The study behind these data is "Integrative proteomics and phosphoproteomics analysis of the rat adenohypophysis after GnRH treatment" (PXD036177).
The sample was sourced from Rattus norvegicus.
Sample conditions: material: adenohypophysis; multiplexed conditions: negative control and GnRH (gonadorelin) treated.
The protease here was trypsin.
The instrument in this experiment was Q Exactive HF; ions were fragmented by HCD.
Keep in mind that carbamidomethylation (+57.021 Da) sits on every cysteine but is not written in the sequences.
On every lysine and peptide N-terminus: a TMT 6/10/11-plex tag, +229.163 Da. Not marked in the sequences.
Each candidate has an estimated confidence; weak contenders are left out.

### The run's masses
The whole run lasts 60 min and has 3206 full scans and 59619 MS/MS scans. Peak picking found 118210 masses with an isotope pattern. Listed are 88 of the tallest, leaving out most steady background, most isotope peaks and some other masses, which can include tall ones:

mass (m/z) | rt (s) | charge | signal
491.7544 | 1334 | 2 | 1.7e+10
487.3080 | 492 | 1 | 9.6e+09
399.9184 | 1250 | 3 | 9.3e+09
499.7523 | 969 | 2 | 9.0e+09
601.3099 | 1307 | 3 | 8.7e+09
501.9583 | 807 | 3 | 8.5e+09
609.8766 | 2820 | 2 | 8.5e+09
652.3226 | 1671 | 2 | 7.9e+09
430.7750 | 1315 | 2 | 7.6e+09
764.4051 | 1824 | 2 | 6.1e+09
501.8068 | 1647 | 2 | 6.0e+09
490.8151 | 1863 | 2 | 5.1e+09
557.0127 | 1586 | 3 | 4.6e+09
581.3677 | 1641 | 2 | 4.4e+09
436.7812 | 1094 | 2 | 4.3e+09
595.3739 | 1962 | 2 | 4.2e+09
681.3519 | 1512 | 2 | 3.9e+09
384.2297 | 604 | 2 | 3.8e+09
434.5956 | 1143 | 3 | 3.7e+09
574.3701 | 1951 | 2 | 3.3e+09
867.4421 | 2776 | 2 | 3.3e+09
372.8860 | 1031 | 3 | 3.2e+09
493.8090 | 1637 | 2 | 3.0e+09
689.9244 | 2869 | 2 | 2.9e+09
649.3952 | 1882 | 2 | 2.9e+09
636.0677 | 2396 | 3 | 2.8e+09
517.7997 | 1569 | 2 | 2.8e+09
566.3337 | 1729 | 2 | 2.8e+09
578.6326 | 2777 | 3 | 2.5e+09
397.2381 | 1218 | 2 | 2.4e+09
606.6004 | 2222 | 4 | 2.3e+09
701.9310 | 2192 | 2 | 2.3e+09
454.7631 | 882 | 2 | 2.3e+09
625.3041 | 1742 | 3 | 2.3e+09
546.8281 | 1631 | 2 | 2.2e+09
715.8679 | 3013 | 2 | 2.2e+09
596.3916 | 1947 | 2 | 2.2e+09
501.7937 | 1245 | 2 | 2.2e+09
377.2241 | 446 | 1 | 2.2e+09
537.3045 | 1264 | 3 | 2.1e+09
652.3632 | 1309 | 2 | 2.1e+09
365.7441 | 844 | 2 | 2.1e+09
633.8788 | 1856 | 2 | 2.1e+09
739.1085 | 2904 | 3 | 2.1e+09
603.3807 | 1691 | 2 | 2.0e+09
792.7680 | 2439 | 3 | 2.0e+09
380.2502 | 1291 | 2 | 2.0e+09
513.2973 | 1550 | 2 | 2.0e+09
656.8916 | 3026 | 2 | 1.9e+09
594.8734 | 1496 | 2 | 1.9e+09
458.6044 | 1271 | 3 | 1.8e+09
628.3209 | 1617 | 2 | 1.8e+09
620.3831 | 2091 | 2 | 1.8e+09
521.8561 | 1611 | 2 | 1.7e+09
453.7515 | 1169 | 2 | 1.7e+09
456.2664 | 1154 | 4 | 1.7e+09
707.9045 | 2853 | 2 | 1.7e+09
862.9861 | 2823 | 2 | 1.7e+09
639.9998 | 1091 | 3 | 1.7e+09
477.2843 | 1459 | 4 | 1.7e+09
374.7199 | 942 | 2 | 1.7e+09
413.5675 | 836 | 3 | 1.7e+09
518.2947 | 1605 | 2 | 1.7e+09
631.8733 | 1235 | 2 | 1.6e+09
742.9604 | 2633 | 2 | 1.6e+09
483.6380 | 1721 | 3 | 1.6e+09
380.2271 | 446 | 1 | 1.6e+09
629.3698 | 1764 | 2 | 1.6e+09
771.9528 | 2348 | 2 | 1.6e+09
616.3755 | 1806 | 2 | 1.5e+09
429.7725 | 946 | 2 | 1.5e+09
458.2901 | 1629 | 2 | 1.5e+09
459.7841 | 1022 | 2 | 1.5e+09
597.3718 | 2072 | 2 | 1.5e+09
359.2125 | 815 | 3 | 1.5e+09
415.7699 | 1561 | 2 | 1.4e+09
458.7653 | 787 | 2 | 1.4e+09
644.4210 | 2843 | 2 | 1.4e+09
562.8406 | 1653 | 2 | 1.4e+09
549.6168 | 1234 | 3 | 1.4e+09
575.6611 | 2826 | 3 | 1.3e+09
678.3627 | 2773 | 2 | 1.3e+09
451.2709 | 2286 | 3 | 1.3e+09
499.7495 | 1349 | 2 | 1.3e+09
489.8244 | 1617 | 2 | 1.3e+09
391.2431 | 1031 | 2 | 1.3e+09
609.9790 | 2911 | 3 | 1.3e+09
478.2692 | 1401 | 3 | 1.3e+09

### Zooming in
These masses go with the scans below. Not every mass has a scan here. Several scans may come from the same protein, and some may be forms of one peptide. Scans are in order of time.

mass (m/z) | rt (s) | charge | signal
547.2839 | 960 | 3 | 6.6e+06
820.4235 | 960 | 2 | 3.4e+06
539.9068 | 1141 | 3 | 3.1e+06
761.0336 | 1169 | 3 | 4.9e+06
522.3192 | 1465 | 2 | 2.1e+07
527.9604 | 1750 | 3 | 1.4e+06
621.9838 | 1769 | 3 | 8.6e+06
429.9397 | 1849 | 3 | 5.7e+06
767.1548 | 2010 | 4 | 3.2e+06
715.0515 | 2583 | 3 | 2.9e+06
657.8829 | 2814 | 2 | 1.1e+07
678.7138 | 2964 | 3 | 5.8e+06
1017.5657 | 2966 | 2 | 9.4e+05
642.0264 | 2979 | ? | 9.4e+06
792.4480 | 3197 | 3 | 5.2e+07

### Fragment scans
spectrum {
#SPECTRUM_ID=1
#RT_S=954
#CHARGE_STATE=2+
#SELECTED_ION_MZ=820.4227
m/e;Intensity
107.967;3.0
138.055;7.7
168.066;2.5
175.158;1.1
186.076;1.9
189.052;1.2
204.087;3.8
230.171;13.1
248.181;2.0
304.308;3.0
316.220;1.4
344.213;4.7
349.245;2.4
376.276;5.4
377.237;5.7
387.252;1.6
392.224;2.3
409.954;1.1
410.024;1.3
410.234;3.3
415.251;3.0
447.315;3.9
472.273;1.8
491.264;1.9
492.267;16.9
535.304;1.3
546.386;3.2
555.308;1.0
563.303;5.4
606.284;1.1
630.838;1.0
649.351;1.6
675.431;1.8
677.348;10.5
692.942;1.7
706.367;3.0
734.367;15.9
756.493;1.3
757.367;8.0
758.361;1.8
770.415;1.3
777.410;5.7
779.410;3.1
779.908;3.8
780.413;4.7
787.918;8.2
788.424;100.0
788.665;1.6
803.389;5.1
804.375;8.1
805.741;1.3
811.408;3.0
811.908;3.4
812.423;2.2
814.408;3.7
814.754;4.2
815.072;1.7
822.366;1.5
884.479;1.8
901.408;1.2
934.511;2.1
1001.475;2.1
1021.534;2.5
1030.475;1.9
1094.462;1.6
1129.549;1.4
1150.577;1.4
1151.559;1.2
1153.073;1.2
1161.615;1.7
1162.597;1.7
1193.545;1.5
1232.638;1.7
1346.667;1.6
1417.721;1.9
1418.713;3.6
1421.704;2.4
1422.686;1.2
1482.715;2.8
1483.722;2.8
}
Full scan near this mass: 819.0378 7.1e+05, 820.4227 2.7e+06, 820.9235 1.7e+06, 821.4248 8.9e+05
Ions assigned:
376.276 → y1 +K
447.315 → y2 +A
546.386 → y3 +V
675.431 → y4 +E
410.234 → y6++ +GS
934.511 → y7 +D
1021.534 → y8 +S
344.213 → b1 +N
415.251 → b2 +A
472.273 → b3 +G
1094.462 → b9
1193.545 → b10 +V
1150.577 → y9-H2O
1151.559 → y9-NH3
1232.638 → y11-CH4SO
555.308 → b4-CH4SO
757.367 → b6-CH4SO
316.220 → a1
387.252 → a2
788.424 → precursor-CH4SO++
811.408 → precursor-H2O++
811.908 → precursor-NH3++
230.171 → tag ion
Likeliest peptide: NAGM(ox)SDGSEVAK
Est. probability: 90%

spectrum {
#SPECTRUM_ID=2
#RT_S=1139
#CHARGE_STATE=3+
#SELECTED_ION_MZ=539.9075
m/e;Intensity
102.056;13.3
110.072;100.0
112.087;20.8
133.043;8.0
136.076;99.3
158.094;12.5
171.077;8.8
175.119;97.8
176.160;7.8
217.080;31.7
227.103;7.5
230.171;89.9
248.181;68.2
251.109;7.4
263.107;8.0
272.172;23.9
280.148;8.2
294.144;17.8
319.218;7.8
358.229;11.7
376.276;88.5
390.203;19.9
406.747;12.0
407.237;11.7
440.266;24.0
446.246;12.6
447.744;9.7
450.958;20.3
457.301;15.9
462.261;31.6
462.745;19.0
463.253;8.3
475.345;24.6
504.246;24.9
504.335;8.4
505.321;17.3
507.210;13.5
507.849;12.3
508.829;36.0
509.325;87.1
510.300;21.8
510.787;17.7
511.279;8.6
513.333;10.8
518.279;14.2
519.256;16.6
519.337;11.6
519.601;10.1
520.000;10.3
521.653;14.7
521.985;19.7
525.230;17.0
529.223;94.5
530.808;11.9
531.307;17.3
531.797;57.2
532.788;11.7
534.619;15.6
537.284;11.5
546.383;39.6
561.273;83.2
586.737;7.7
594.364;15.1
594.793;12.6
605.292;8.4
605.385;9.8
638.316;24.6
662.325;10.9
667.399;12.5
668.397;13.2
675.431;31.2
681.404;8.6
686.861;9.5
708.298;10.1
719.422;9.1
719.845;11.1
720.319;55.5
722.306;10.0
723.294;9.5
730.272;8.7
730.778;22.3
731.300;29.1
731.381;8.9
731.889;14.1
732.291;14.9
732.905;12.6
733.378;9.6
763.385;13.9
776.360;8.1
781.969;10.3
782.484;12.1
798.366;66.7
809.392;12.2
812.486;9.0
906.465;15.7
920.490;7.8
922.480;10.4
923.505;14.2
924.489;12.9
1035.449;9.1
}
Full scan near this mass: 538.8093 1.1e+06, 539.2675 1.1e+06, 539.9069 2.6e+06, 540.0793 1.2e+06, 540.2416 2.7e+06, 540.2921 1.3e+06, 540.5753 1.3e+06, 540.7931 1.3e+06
Ions assigned: none made
Likeliest peptide: unassigned

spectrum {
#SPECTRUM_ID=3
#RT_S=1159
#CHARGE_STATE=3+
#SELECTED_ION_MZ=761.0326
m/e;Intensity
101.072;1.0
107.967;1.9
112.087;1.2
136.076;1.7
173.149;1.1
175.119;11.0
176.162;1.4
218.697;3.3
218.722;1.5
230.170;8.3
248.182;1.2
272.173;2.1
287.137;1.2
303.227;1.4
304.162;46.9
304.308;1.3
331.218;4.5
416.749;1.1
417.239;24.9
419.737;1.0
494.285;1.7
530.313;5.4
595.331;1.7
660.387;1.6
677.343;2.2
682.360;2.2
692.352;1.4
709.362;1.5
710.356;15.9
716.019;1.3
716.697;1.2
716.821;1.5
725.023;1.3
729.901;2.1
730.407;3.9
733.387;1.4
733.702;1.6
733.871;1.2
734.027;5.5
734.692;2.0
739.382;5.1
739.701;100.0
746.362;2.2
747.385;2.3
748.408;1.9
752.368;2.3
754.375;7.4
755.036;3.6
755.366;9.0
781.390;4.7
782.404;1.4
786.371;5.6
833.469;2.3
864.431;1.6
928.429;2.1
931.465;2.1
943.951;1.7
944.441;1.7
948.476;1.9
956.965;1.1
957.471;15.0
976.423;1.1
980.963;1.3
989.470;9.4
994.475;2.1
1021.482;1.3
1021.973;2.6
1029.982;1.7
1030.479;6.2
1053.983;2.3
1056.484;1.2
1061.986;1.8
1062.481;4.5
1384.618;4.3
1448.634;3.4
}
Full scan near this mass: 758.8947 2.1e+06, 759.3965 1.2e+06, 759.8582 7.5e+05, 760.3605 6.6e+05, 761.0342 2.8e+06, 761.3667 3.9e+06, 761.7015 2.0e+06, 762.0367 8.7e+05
Ions assigned:
175.119 → y1 +R
304.162 → y2 +E
833.469 → y5 +GKD
417.239 → y5++
786.371 → y11++
331.218 → b1 +T
494.285 → b2 +Y
595.331 → b3 +T
710.356 → b4 +D
781.390 → b5 +A
928.429 → b6 +M(ox)
1056.484 → b7 +Q
1448.634 → b10 +NYN(deam)
989.470 → b13++ +GKD
1053.983 → b14++ +E
287.137 → y2-NH3
931.465 → y6-NH3
754.375 → y11-CH4SO++
692.352 → b4-H2O
864.431 → b6-CH4SO
1384.618 → b10-CH4SO
980.963 → b13-NH3++
303.227 → a1
682.360 → a4
739.701 → precursor-CH4SO+++
755.036 → precursor-H2O+++
755.366 → precursor-NH3+++
530.313 → internal-N(deam)GK
101.072 → immonium Q
112.087 → immonium R-NH3
136.076 → immonium Y
230.170 → tag ion
Likeliest peptide: TYTDAM(ox)QNYN(deam)GKDER
Est. probability: 98%

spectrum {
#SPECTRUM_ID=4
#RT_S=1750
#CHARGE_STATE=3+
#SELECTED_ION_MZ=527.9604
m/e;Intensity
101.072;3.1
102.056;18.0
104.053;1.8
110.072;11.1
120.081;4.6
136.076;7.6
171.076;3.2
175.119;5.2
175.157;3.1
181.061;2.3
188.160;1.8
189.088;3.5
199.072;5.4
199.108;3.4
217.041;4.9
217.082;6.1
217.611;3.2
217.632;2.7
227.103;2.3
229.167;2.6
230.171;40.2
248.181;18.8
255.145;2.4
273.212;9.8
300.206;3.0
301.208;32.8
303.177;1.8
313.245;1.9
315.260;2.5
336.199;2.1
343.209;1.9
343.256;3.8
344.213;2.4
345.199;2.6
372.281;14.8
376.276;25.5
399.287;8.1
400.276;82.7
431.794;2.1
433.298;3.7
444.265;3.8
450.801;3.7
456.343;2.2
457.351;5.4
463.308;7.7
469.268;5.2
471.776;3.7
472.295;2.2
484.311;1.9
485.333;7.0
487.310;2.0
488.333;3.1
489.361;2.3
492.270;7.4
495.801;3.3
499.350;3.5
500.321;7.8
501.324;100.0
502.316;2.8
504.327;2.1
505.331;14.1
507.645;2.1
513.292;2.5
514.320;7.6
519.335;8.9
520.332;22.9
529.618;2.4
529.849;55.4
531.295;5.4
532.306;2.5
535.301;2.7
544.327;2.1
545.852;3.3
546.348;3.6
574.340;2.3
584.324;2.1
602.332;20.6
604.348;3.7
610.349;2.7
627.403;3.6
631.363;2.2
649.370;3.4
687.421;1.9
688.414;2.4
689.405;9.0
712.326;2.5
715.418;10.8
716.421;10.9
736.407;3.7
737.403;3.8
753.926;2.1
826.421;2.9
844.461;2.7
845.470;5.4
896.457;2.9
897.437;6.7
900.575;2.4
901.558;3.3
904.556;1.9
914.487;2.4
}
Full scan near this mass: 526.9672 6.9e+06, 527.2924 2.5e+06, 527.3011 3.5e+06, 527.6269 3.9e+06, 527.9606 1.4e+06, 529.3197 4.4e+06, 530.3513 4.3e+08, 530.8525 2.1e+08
Ions assigned:
376.276 → y1 +K
463.308 → y2 +S
520.332 → y3 +G
649.370 → y4 +E
736.407 → y5 +S
345.199 → b1 +D
444.265 → b2 +V
531.295 → b3 +S
602.332 → b4 +A
715.418 → b5 +L
844.461 → b6 +E
502.316 → y3-H2O
631.363 → y4-H2O
513.292 → b3-H2O
584.324 → b4-H2O
574.340 → a4
687.421 → a5
102.056 → immonium E
230.171 → tag ion
716.421 → b5 M+1
845.470 → b6 M+1
Likeliest peptide: DVSALESEGSK at M+2
Est. probability: 99%

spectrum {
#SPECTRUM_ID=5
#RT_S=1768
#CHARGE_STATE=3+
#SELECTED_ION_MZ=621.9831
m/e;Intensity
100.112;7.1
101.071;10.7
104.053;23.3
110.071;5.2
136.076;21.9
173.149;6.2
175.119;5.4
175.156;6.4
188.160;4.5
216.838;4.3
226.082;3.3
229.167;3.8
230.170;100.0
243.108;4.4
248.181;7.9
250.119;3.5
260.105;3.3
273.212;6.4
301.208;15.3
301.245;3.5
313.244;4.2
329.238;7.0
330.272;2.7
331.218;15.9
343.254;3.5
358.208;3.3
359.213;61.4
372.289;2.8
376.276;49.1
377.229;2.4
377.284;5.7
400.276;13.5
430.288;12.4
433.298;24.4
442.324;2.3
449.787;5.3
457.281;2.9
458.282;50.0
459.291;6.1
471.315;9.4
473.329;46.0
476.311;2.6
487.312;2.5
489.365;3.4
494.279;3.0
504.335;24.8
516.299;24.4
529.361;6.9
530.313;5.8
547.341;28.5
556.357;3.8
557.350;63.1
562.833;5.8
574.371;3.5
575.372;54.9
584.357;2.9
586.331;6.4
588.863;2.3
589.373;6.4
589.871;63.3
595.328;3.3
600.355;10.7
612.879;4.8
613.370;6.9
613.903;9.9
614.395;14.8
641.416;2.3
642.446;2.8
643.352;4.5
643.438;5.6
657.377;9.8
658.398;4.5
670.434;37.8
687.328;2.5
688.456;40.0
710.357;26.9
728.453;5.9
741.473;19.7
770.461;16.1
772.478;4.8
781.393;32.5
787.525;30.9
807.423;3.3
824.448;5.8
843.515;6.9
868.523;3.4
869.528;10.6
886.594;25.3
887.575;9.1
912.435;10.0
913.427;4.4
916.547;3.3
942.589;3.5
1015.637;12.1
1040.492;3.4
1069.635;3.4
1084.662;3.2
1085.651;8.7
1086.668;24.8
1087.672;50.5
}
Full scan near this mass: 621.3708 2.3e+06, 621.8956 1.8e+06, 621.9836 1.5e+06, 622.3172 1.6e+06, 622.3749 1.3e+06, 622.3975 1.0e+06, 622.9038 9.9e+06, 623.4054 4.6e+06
Against scan 3, the neutral mass is about 417.15 Da lighter. Shared peaks include scan 3's b1, b2, b3, b4 and b5.
Ions assigned:
376.276 → y1 +K
433.298 → y2 +G
547.341 → y3 +N
824.448 → y5 +NY
331.218 → b1 +T
494.279 → b2 +Y
595.328 → b3 +T
710.357 → b4 +D
781.393 → b5 +A
912.435 → b6 +M
1040.492 → b7 +Q
530.313 → y3-NH3
807.423 → y5-NH3
101.071 → immonium Q
104.053 → immonium M
136.076 → immonium Y
230.170 → tag ion
Likeliest peptide: TYTDAMQNYNGK
Est. probability: 99%

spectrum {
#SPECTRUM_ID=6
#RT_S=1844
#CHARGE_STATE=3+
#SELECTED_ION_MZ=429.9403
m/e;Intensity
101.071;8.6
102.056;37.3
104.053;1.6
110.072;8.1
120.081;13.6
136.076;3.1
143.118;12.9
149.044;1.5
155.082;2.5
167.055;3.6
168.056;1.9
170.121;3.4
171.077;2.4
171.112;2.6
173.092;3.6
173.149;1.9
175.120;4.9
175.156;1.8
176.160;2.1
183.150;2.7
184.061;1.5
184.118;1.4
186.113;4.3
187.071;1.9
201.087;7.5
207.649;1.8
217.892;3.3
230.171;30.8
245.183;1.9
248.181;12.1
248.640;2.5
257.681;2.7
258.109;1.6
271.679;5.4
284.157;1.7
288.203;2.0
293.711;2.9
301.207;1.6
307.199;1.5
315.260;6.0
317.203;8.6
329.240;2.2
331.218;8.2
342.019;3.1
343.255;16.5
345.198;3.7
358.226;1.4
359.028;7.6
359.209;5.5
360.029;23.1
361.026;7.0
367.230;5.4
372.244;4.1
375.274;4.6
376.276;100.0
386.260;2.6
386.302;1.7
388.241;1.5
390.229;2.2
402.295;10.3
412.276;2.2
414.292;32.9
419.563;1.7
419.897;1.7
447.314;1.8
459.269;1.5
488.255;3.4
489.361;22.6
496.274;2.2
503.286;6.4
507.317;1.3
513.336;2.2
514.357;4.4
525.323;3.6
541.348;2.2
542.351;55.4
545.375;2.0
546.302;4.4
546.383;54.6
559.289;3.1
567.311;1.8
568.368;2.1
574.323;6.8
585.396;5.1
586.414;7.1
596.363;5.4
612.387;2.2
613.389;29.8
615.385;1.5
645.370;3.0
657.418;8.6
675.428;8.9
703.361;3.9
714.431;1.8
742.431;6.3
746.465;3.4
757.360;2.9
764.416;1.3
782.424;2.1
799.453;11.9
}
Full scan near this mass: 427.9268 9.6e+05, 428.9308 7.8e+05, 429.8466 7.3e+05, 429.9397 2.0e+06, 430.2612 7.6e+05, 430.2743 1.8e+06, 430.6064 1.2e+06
Ions assigned:
376.276 → y1 +K
489.361 → y2 +L
245.183 → y2++
546.383 → y3 +G
675.428 → y4 +E
746.465 → y5 +A
343.255 → b1 +I
414.292 → b2 +A
542.351 → b3 +Q
613.389 → b4 +A
742.431 → b5 +E
799.453 → b6 +G
657.418 → y4-H2O
525.323 → b3-NH3
596.363 → b4-NH3
782.424 → b6-NH3
315.260 → a1
386.302 → a2
514.357 → a3
585.396 → a4
143.118 → internal-GL-CO
171.112 → internal-GL
173.092 → internal-AE-CO
187.071 → internal-EG
201.087 → internal-AE
258.109 → internal-AEG
101.071 → immonium Q
102.056 → immonium E
230.171 → tag ion
Likeliest peptide: IAQAEGLK
Est. probability: 99%

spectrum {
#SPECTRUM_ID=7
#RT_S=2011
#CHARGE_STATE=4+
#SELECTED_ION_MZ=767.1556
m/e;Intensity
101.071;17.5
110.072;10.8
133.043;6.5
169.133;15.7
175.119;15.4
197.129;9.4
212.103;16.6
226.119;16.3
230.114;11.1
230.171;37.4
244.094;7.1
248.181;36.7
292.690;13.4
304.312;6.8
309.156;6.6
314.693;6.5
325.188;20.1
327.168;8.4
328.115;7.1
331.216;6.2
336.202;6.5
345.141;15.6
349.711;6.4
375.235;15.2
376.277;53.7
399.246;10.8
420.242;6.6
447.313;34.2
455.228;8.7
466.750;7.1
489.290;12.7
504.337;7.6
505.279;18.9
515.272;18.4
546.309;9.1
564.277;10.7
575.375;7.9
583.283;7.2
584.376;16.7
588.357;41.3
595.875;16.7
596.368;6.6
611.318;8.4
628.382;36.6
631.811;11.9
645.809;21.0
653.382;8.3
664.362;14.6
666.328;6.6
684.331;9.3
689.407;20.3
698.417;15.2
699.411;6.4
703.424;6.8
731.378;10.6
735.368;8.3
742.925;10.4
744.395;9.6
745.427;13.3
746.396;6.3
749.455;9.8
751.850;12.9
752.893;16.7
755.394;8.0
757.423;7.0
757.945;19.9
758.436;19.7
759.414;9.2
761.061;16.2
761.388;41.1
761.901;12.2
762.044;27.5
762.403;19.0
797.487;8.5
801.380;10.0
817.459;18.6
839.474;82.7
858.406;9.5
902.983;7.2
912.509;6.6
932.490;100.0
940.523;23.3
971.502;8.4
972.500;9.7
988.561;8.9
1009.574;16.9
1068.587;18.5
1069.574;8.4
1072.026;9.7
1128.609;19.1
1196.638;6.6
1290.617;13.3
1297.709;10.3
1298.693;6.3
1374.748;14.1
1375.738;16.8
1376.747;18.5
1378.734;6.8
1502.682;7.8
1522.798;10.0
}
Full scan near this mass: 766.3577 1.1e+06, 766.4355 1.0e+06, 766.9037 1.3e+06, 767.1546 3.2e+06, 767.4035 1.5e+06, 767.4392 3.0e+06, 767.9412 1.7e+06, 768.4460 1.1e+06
Ions assigned:
175.119 → y1 +R
375.235 → y3 +SL
628.382 → y6 +PGV
314.693 → y6++
839.474 → y8 +PN
420.242 → y8++
940.523 → y9 +T
1068.587 → y10 +Q
1196.638 → y11 +Q
1522.798 → y14 +PQT
761.901 → y14++
331.216 → b1 +T
489.290 → b3 +GT
588.357 → b4 +V
689.407 → b5 +T
817.459 → b6 +Q
932.490 → b7 +D
1128.609 → b9 +PV
752.893 → y14-H2O++
762.403 → precursor-H2O++++
309.156 → internal-PNP
325.188 → internal-PVQ
327.168 → internal-PQT
345.141 → internal-TQD
455.228 → internal-QPQT
583.283 → internal-PQTQQ
611.318 → internal-PVQASQ
684.331 → internal-PQTQQT
101.071 → immonium Q
230.171 → tag ion
Likeliest peptide: TGTVTQDPVQASQPQTQQTPNPGVSLR at M+1
Est. probability: 99%

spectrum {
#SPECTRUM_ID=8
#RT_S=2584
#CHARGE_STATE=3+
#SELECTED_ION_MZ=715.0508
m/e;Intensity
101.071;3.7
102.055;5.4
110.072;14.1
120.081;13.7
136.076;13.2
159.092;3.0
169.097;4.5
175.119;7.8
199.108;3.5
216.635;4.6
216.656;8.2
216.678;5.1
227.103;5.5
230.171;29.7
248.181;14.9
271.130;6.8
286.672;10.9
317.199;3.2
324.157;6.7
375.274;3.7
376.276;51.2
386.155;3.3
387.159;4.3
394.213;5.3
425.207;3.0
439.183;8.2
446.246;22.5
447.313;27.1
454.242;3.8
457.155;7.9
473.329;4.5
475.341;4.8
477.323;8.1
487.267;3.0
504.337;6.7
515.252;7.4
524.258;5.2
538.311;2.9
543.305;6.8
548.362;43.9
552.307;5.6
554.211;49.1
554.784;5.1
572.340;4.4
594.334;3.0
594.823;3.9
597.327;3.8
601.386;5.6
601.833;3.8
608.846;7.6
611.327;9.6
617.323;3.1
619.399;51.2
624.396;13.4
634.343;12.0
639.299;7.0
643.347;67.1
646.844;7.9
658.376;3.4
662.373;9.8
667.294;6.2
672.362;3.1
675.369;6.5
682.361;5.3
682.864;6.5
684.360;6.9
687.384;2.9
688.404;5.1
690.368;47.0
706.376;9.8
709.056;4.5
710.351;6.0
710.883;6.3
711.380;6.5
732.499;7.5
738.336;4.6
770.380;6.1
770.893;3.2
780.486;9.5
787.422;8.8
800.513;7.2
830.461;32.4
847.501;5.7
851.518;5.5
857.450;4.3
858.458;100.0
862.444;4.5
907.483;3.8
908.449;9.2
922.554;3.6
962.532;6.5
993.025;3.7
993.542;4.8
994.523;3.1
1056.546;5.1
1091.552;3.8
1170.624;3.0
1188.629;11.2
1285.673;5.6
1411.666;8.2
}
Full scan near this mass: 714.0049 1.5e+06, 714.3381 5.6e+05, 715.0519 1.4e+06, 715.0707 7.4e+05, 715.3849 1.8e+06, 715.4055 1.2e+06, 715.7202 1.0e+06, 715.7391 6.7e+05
Ions assigned:
376.276 → y1 +K
447.313 → y2 +A
548.362 → y3 +T
619.399 → y4 +A
847.501 → y6 +DI
962.532 → y7 +D
1188.629 → y9 +PE
594.823 → y9++
1285.673 → y10 +P
643.347 → y10++
317.199 → b1 +S
446.246 → b2 +E
543.305 → b3 +P
690.368 → b4 +F
787.422 → b5 +P
858.458 → b6 +A
1411.666 → b11
601.386 → y4-H2O
1170.624 → y9-H2O
634.343 → y10-H2O++
672.362 → b4-H2O
662.373 → a4
830.461 → a6
709.056 → precursor-H2O+++
169.097 → internal-PA
199.108 → internal-EP-CO
227.103 → internal-EP
324.157 → internal-PPE
439.183 → internal-PPED
457.155 → internal-PEDD
554.211 → internal-PPEDD
667.294 → internal-PPEDDI
102.055 → immonium E
120.081 → immonium F
230.171 → tag ion
Likeliest peptide: SEPFPAPPEDDIATAK
Est. probability: 99%

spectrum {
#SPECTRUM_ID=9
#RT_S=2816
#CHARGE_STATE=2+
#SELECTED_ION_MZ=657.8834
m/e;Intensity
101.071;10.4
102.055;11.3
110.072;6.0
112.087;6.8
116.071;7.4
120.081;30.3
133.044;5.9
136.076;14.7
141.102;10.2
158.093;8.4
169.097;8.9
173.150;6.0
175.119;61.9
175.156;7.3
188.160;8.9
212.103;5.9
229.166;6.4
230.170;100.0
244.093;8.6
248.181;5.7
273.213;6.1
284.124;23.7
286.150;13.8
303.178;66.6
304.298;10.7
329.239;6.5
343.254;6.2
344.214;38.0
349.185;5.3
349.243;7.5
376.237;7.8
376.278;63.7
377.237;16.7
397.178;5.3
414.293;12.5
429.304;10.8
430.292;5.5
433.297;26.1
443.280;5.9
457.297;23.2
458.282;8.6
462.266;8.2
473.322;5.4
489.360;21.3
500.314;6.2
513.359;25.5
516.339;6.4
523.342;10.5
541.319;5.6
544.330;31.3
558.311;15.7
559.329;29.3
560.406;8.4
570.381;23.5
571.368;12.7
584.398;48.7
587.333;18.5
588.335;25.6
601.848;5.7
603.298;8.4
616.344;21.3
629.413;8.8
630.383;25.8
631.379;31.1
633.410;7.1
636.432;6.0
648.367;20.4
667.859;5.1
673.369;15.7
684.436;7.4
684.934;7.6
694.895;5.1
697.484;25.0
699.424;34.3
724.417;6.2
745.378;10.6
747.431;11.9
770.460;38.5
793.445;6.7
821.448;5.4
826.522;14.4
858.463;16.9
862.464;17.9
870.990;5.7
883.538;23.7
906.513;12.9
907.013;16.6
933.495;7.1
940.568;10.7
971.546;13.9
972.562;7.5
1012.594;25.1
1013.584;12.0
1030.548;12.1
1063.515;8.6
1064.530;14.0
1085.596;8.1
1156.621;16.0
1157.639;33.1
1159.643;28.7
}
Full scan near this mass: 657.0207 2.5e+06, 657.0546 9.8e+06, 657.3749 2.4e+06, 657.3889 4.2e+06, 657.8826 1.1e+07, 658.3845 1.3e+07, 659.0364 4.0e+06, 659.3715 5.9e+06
Ions assigned:
175.119 → y1 +R
303.178 → y2 +Q
616.344 → y5 +ALE
745.378 → y6 +E
858.463 → y7 +L
971.546 → y8 +L
344.214 → b1 +N
457.297 → b2 +L
570.381 → b3 +L
699.424 → b4 +E
770.460 → b5 +A
883.538 → b6 +L
1012.594 → b7 +E
158.093 → y1-NH3
286.150 → y2-NH3
429.304 → a2
101.071 → immonium Q
102.055 → immonium E
112.087 → immonium R-NH3
230.170 → tag ion
Likeliest peptide: NLLEALEQR
Est. probability: 99%
Likely also present: AIVAIENPADVSVISSR [z=3] - y3 349.185, b2 414.293, y4 462.266, b3 513.359, b4 584.398, y6 648.367, b5 697.484, y7 747.431, b6 826.522, y8 862.464, y9 933.495, b7 940.568, y10 1030.548

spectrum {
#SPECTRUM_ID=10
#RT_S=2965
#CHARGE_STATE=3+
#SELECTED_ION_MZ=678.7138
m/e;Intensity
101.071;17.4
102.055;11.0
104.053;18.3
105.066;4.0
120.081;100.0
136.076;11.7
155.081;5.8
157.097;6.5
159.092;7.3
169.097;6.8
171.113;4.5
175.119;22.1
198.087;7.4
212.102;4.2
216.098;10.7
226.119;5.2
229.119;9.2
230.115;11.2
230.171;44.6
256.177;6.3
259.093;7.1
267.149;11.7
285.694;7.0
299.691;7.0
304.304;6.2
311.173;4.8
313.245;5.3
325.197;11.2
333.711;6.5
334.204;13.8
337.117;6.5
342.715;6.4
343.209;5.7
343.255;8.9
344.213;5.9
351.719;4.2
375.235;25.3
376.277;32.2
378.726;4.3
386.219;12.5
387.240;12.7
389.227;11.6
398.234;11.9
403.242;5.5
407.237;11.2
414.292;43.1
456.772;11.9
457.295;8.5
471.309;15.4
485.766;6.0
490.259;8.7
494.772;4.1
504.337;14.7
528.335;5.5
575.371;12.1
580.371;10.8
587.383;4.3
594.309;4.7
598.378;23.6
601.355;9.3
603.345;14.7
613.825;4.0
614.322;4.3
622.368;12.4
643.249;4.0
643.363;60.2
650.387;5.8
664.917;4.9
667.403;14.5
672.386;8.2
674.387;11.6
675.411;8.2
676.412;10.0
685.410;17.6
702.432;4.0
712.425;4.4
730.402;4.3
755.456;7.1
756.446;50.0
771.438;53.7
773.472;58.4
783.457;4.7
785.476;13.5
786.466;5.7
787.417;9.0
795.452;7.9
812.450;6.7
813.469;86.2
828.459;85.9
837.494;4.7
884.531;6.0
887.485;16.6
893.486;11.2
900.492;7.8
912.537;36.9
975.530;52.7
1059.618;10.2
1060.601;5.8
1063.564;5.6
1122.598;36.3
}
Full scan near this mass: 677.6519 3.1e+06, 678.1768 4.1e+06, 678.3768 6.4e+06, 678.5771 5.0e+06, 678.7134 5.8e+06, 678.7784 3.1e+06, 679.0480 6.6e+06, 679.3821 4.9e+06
Ions assigned:
175.119 → y1 +R
375.235 → y3 +TV
490.259 → y4 +D
603.345 → y5 +L
674.387 → y6 +A
771.438 → y7 +P
386.219 → y7++
828.459 → y8 +G
975.530 → y9 +F
1122.598 → y10 +F
343.255 → b1 +L
414.292 → b2 +A
598.378 → b4 +PS
685.410 → b5 +S
813.469 → b6 +Q
912.537 → b7 +V
256.177 → y2-H2O
580.371 → b4-H2O
667.403 → b5-H2O
795.452 → b6-H2O
785.476 → a6
155.081 → internal-GP
169.097 → internal-AP
198.087 → internal-SQ-H2O
216.098 → internal-SQ
226.119 → internal-GPA
229.119 → internal-LD
101.071 → immonium Q
120.081 → immonium F
230.171 → tag ion
Likeliest peptide: LAPSSQVFFGPALDTVR
Est. probability: 99%
Likely also present: NIADLMTQAGVEELDAENKIPTAQK [z=5] - y1 376.277, b2 457.295, y2 504.337, b3 528.335, y3 575.371, b4 643.363, b5 756.446, y5 773.472, b6 887.485

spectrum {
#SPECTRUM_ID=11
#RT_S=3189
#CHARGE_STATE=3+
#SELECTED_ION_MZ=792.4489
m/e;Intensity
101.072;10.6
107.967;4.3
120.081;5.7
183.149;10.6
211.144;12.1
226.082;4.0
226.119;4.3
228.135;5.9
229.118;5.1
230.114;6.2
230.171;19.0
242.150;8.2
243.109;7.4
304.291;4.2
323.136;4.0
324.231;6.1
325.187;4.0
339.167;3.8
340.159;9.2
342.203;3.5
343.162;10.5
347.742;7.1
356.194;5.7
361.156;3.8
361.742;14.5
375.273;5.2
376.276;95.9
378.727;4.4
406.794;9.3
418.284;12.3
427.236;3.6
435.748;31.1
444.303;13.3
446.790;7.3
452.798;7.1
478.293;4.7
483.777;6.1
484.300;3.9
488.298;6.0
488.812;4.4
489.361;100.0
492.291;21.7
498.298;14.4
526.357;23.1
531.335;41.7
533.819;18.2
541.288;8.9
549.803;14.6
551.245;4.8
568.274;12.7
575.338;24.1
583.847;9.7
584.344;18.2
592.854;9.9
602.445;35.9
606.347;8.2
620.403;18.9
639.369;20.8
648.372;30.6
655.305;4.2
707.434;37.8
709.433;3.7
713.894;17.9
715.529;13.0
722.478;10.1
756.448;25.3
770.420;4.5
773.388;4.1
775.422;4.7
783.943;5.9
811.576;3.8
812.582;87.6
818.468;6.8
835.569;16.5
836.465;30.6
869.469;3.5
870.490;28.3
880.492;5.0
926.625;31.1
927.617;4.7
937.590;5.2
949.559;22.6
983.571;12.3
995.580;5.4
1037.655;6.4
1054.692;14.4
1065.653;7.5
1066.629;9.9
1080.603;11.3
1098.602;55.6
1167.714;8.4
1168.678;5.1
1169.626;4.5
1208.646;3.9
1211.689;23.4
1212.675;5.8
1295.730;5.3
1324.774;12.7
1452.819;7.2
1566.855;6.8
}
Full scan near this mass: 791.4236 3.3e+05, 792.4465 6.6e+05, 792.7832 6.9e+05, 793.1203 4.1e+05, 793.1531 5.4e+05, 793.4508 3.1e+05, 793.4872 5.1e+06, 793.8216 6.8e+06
Ions assigned: none made
Likeliest peptide: unknown

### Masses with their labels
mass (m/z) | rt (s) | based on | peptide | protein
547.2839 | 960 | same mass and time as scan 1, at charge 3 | NAGM(ox)SDGSEVAK | Hint2
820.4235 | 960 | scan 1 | NAGM(ox)SDGSEVAK | Hint2
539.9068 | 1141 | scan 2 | unlabelled | -
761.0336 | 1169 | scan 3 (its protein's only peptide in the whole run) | TYTDAM(ox)QNYN(deam)GKDER | Tspan7 (rests on one peptide)
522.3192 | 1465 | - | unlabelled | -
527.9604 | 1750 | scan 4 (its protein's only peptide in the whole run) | DVSALESEGSK at M+2 | Spag9 (rests on one peptide)
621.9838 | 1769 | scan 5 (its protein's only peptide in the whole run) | TYTDAMQNYNGK | Tspan7 (rests on one peptide)
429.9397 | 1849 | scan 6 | IAQAEGLK | Hint2
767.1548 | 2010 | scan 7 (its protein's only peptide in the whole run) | TGTVTQDPVQASQPQTQQTPNPGVSLR at M+1 | Katnb1 (rests on one peptide)
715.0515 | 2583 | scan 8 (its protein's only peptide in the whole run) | SEPFPAPPEDDIATAK | Katnb1 (rests on one peptide)
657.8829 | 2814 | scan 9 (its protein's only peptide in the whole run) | NLLEALEQR | Cc2d1a (rests on one peptide)
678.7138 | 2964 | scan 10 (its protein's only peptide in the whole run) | LAPSSQVFFGPALDTVR | Esam (rests on one peptide)
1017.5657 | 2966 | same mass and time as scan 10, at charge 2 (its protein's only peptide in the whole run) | LAPSSQVFFGPALDTVR | Esam (rests on one peptide)
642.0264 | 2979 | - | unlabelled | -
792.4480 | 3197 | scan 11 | unlabelled | -

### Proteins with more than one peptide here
- Scans 1 and 6: 2 peptides of Histidine triad nucleotide binding protein 2 (Hint2, D4AB01). These scans cover residues 57-68 and 147-154 of its 189 residues.
- Scans 3 and 5: 2 peptides of Tetraspanin (Tspan7, A0A9K3Y7X8). These scans cover residues 123-137 of its 249 residues.
- Scans 7 and 8: 2 peptides of Katanin p80 WD40 repeat-containing subunit B1 (Katnb1, A0A0G2JX20). These scans cover residues 308-334 and 400-415 of its 659 residues.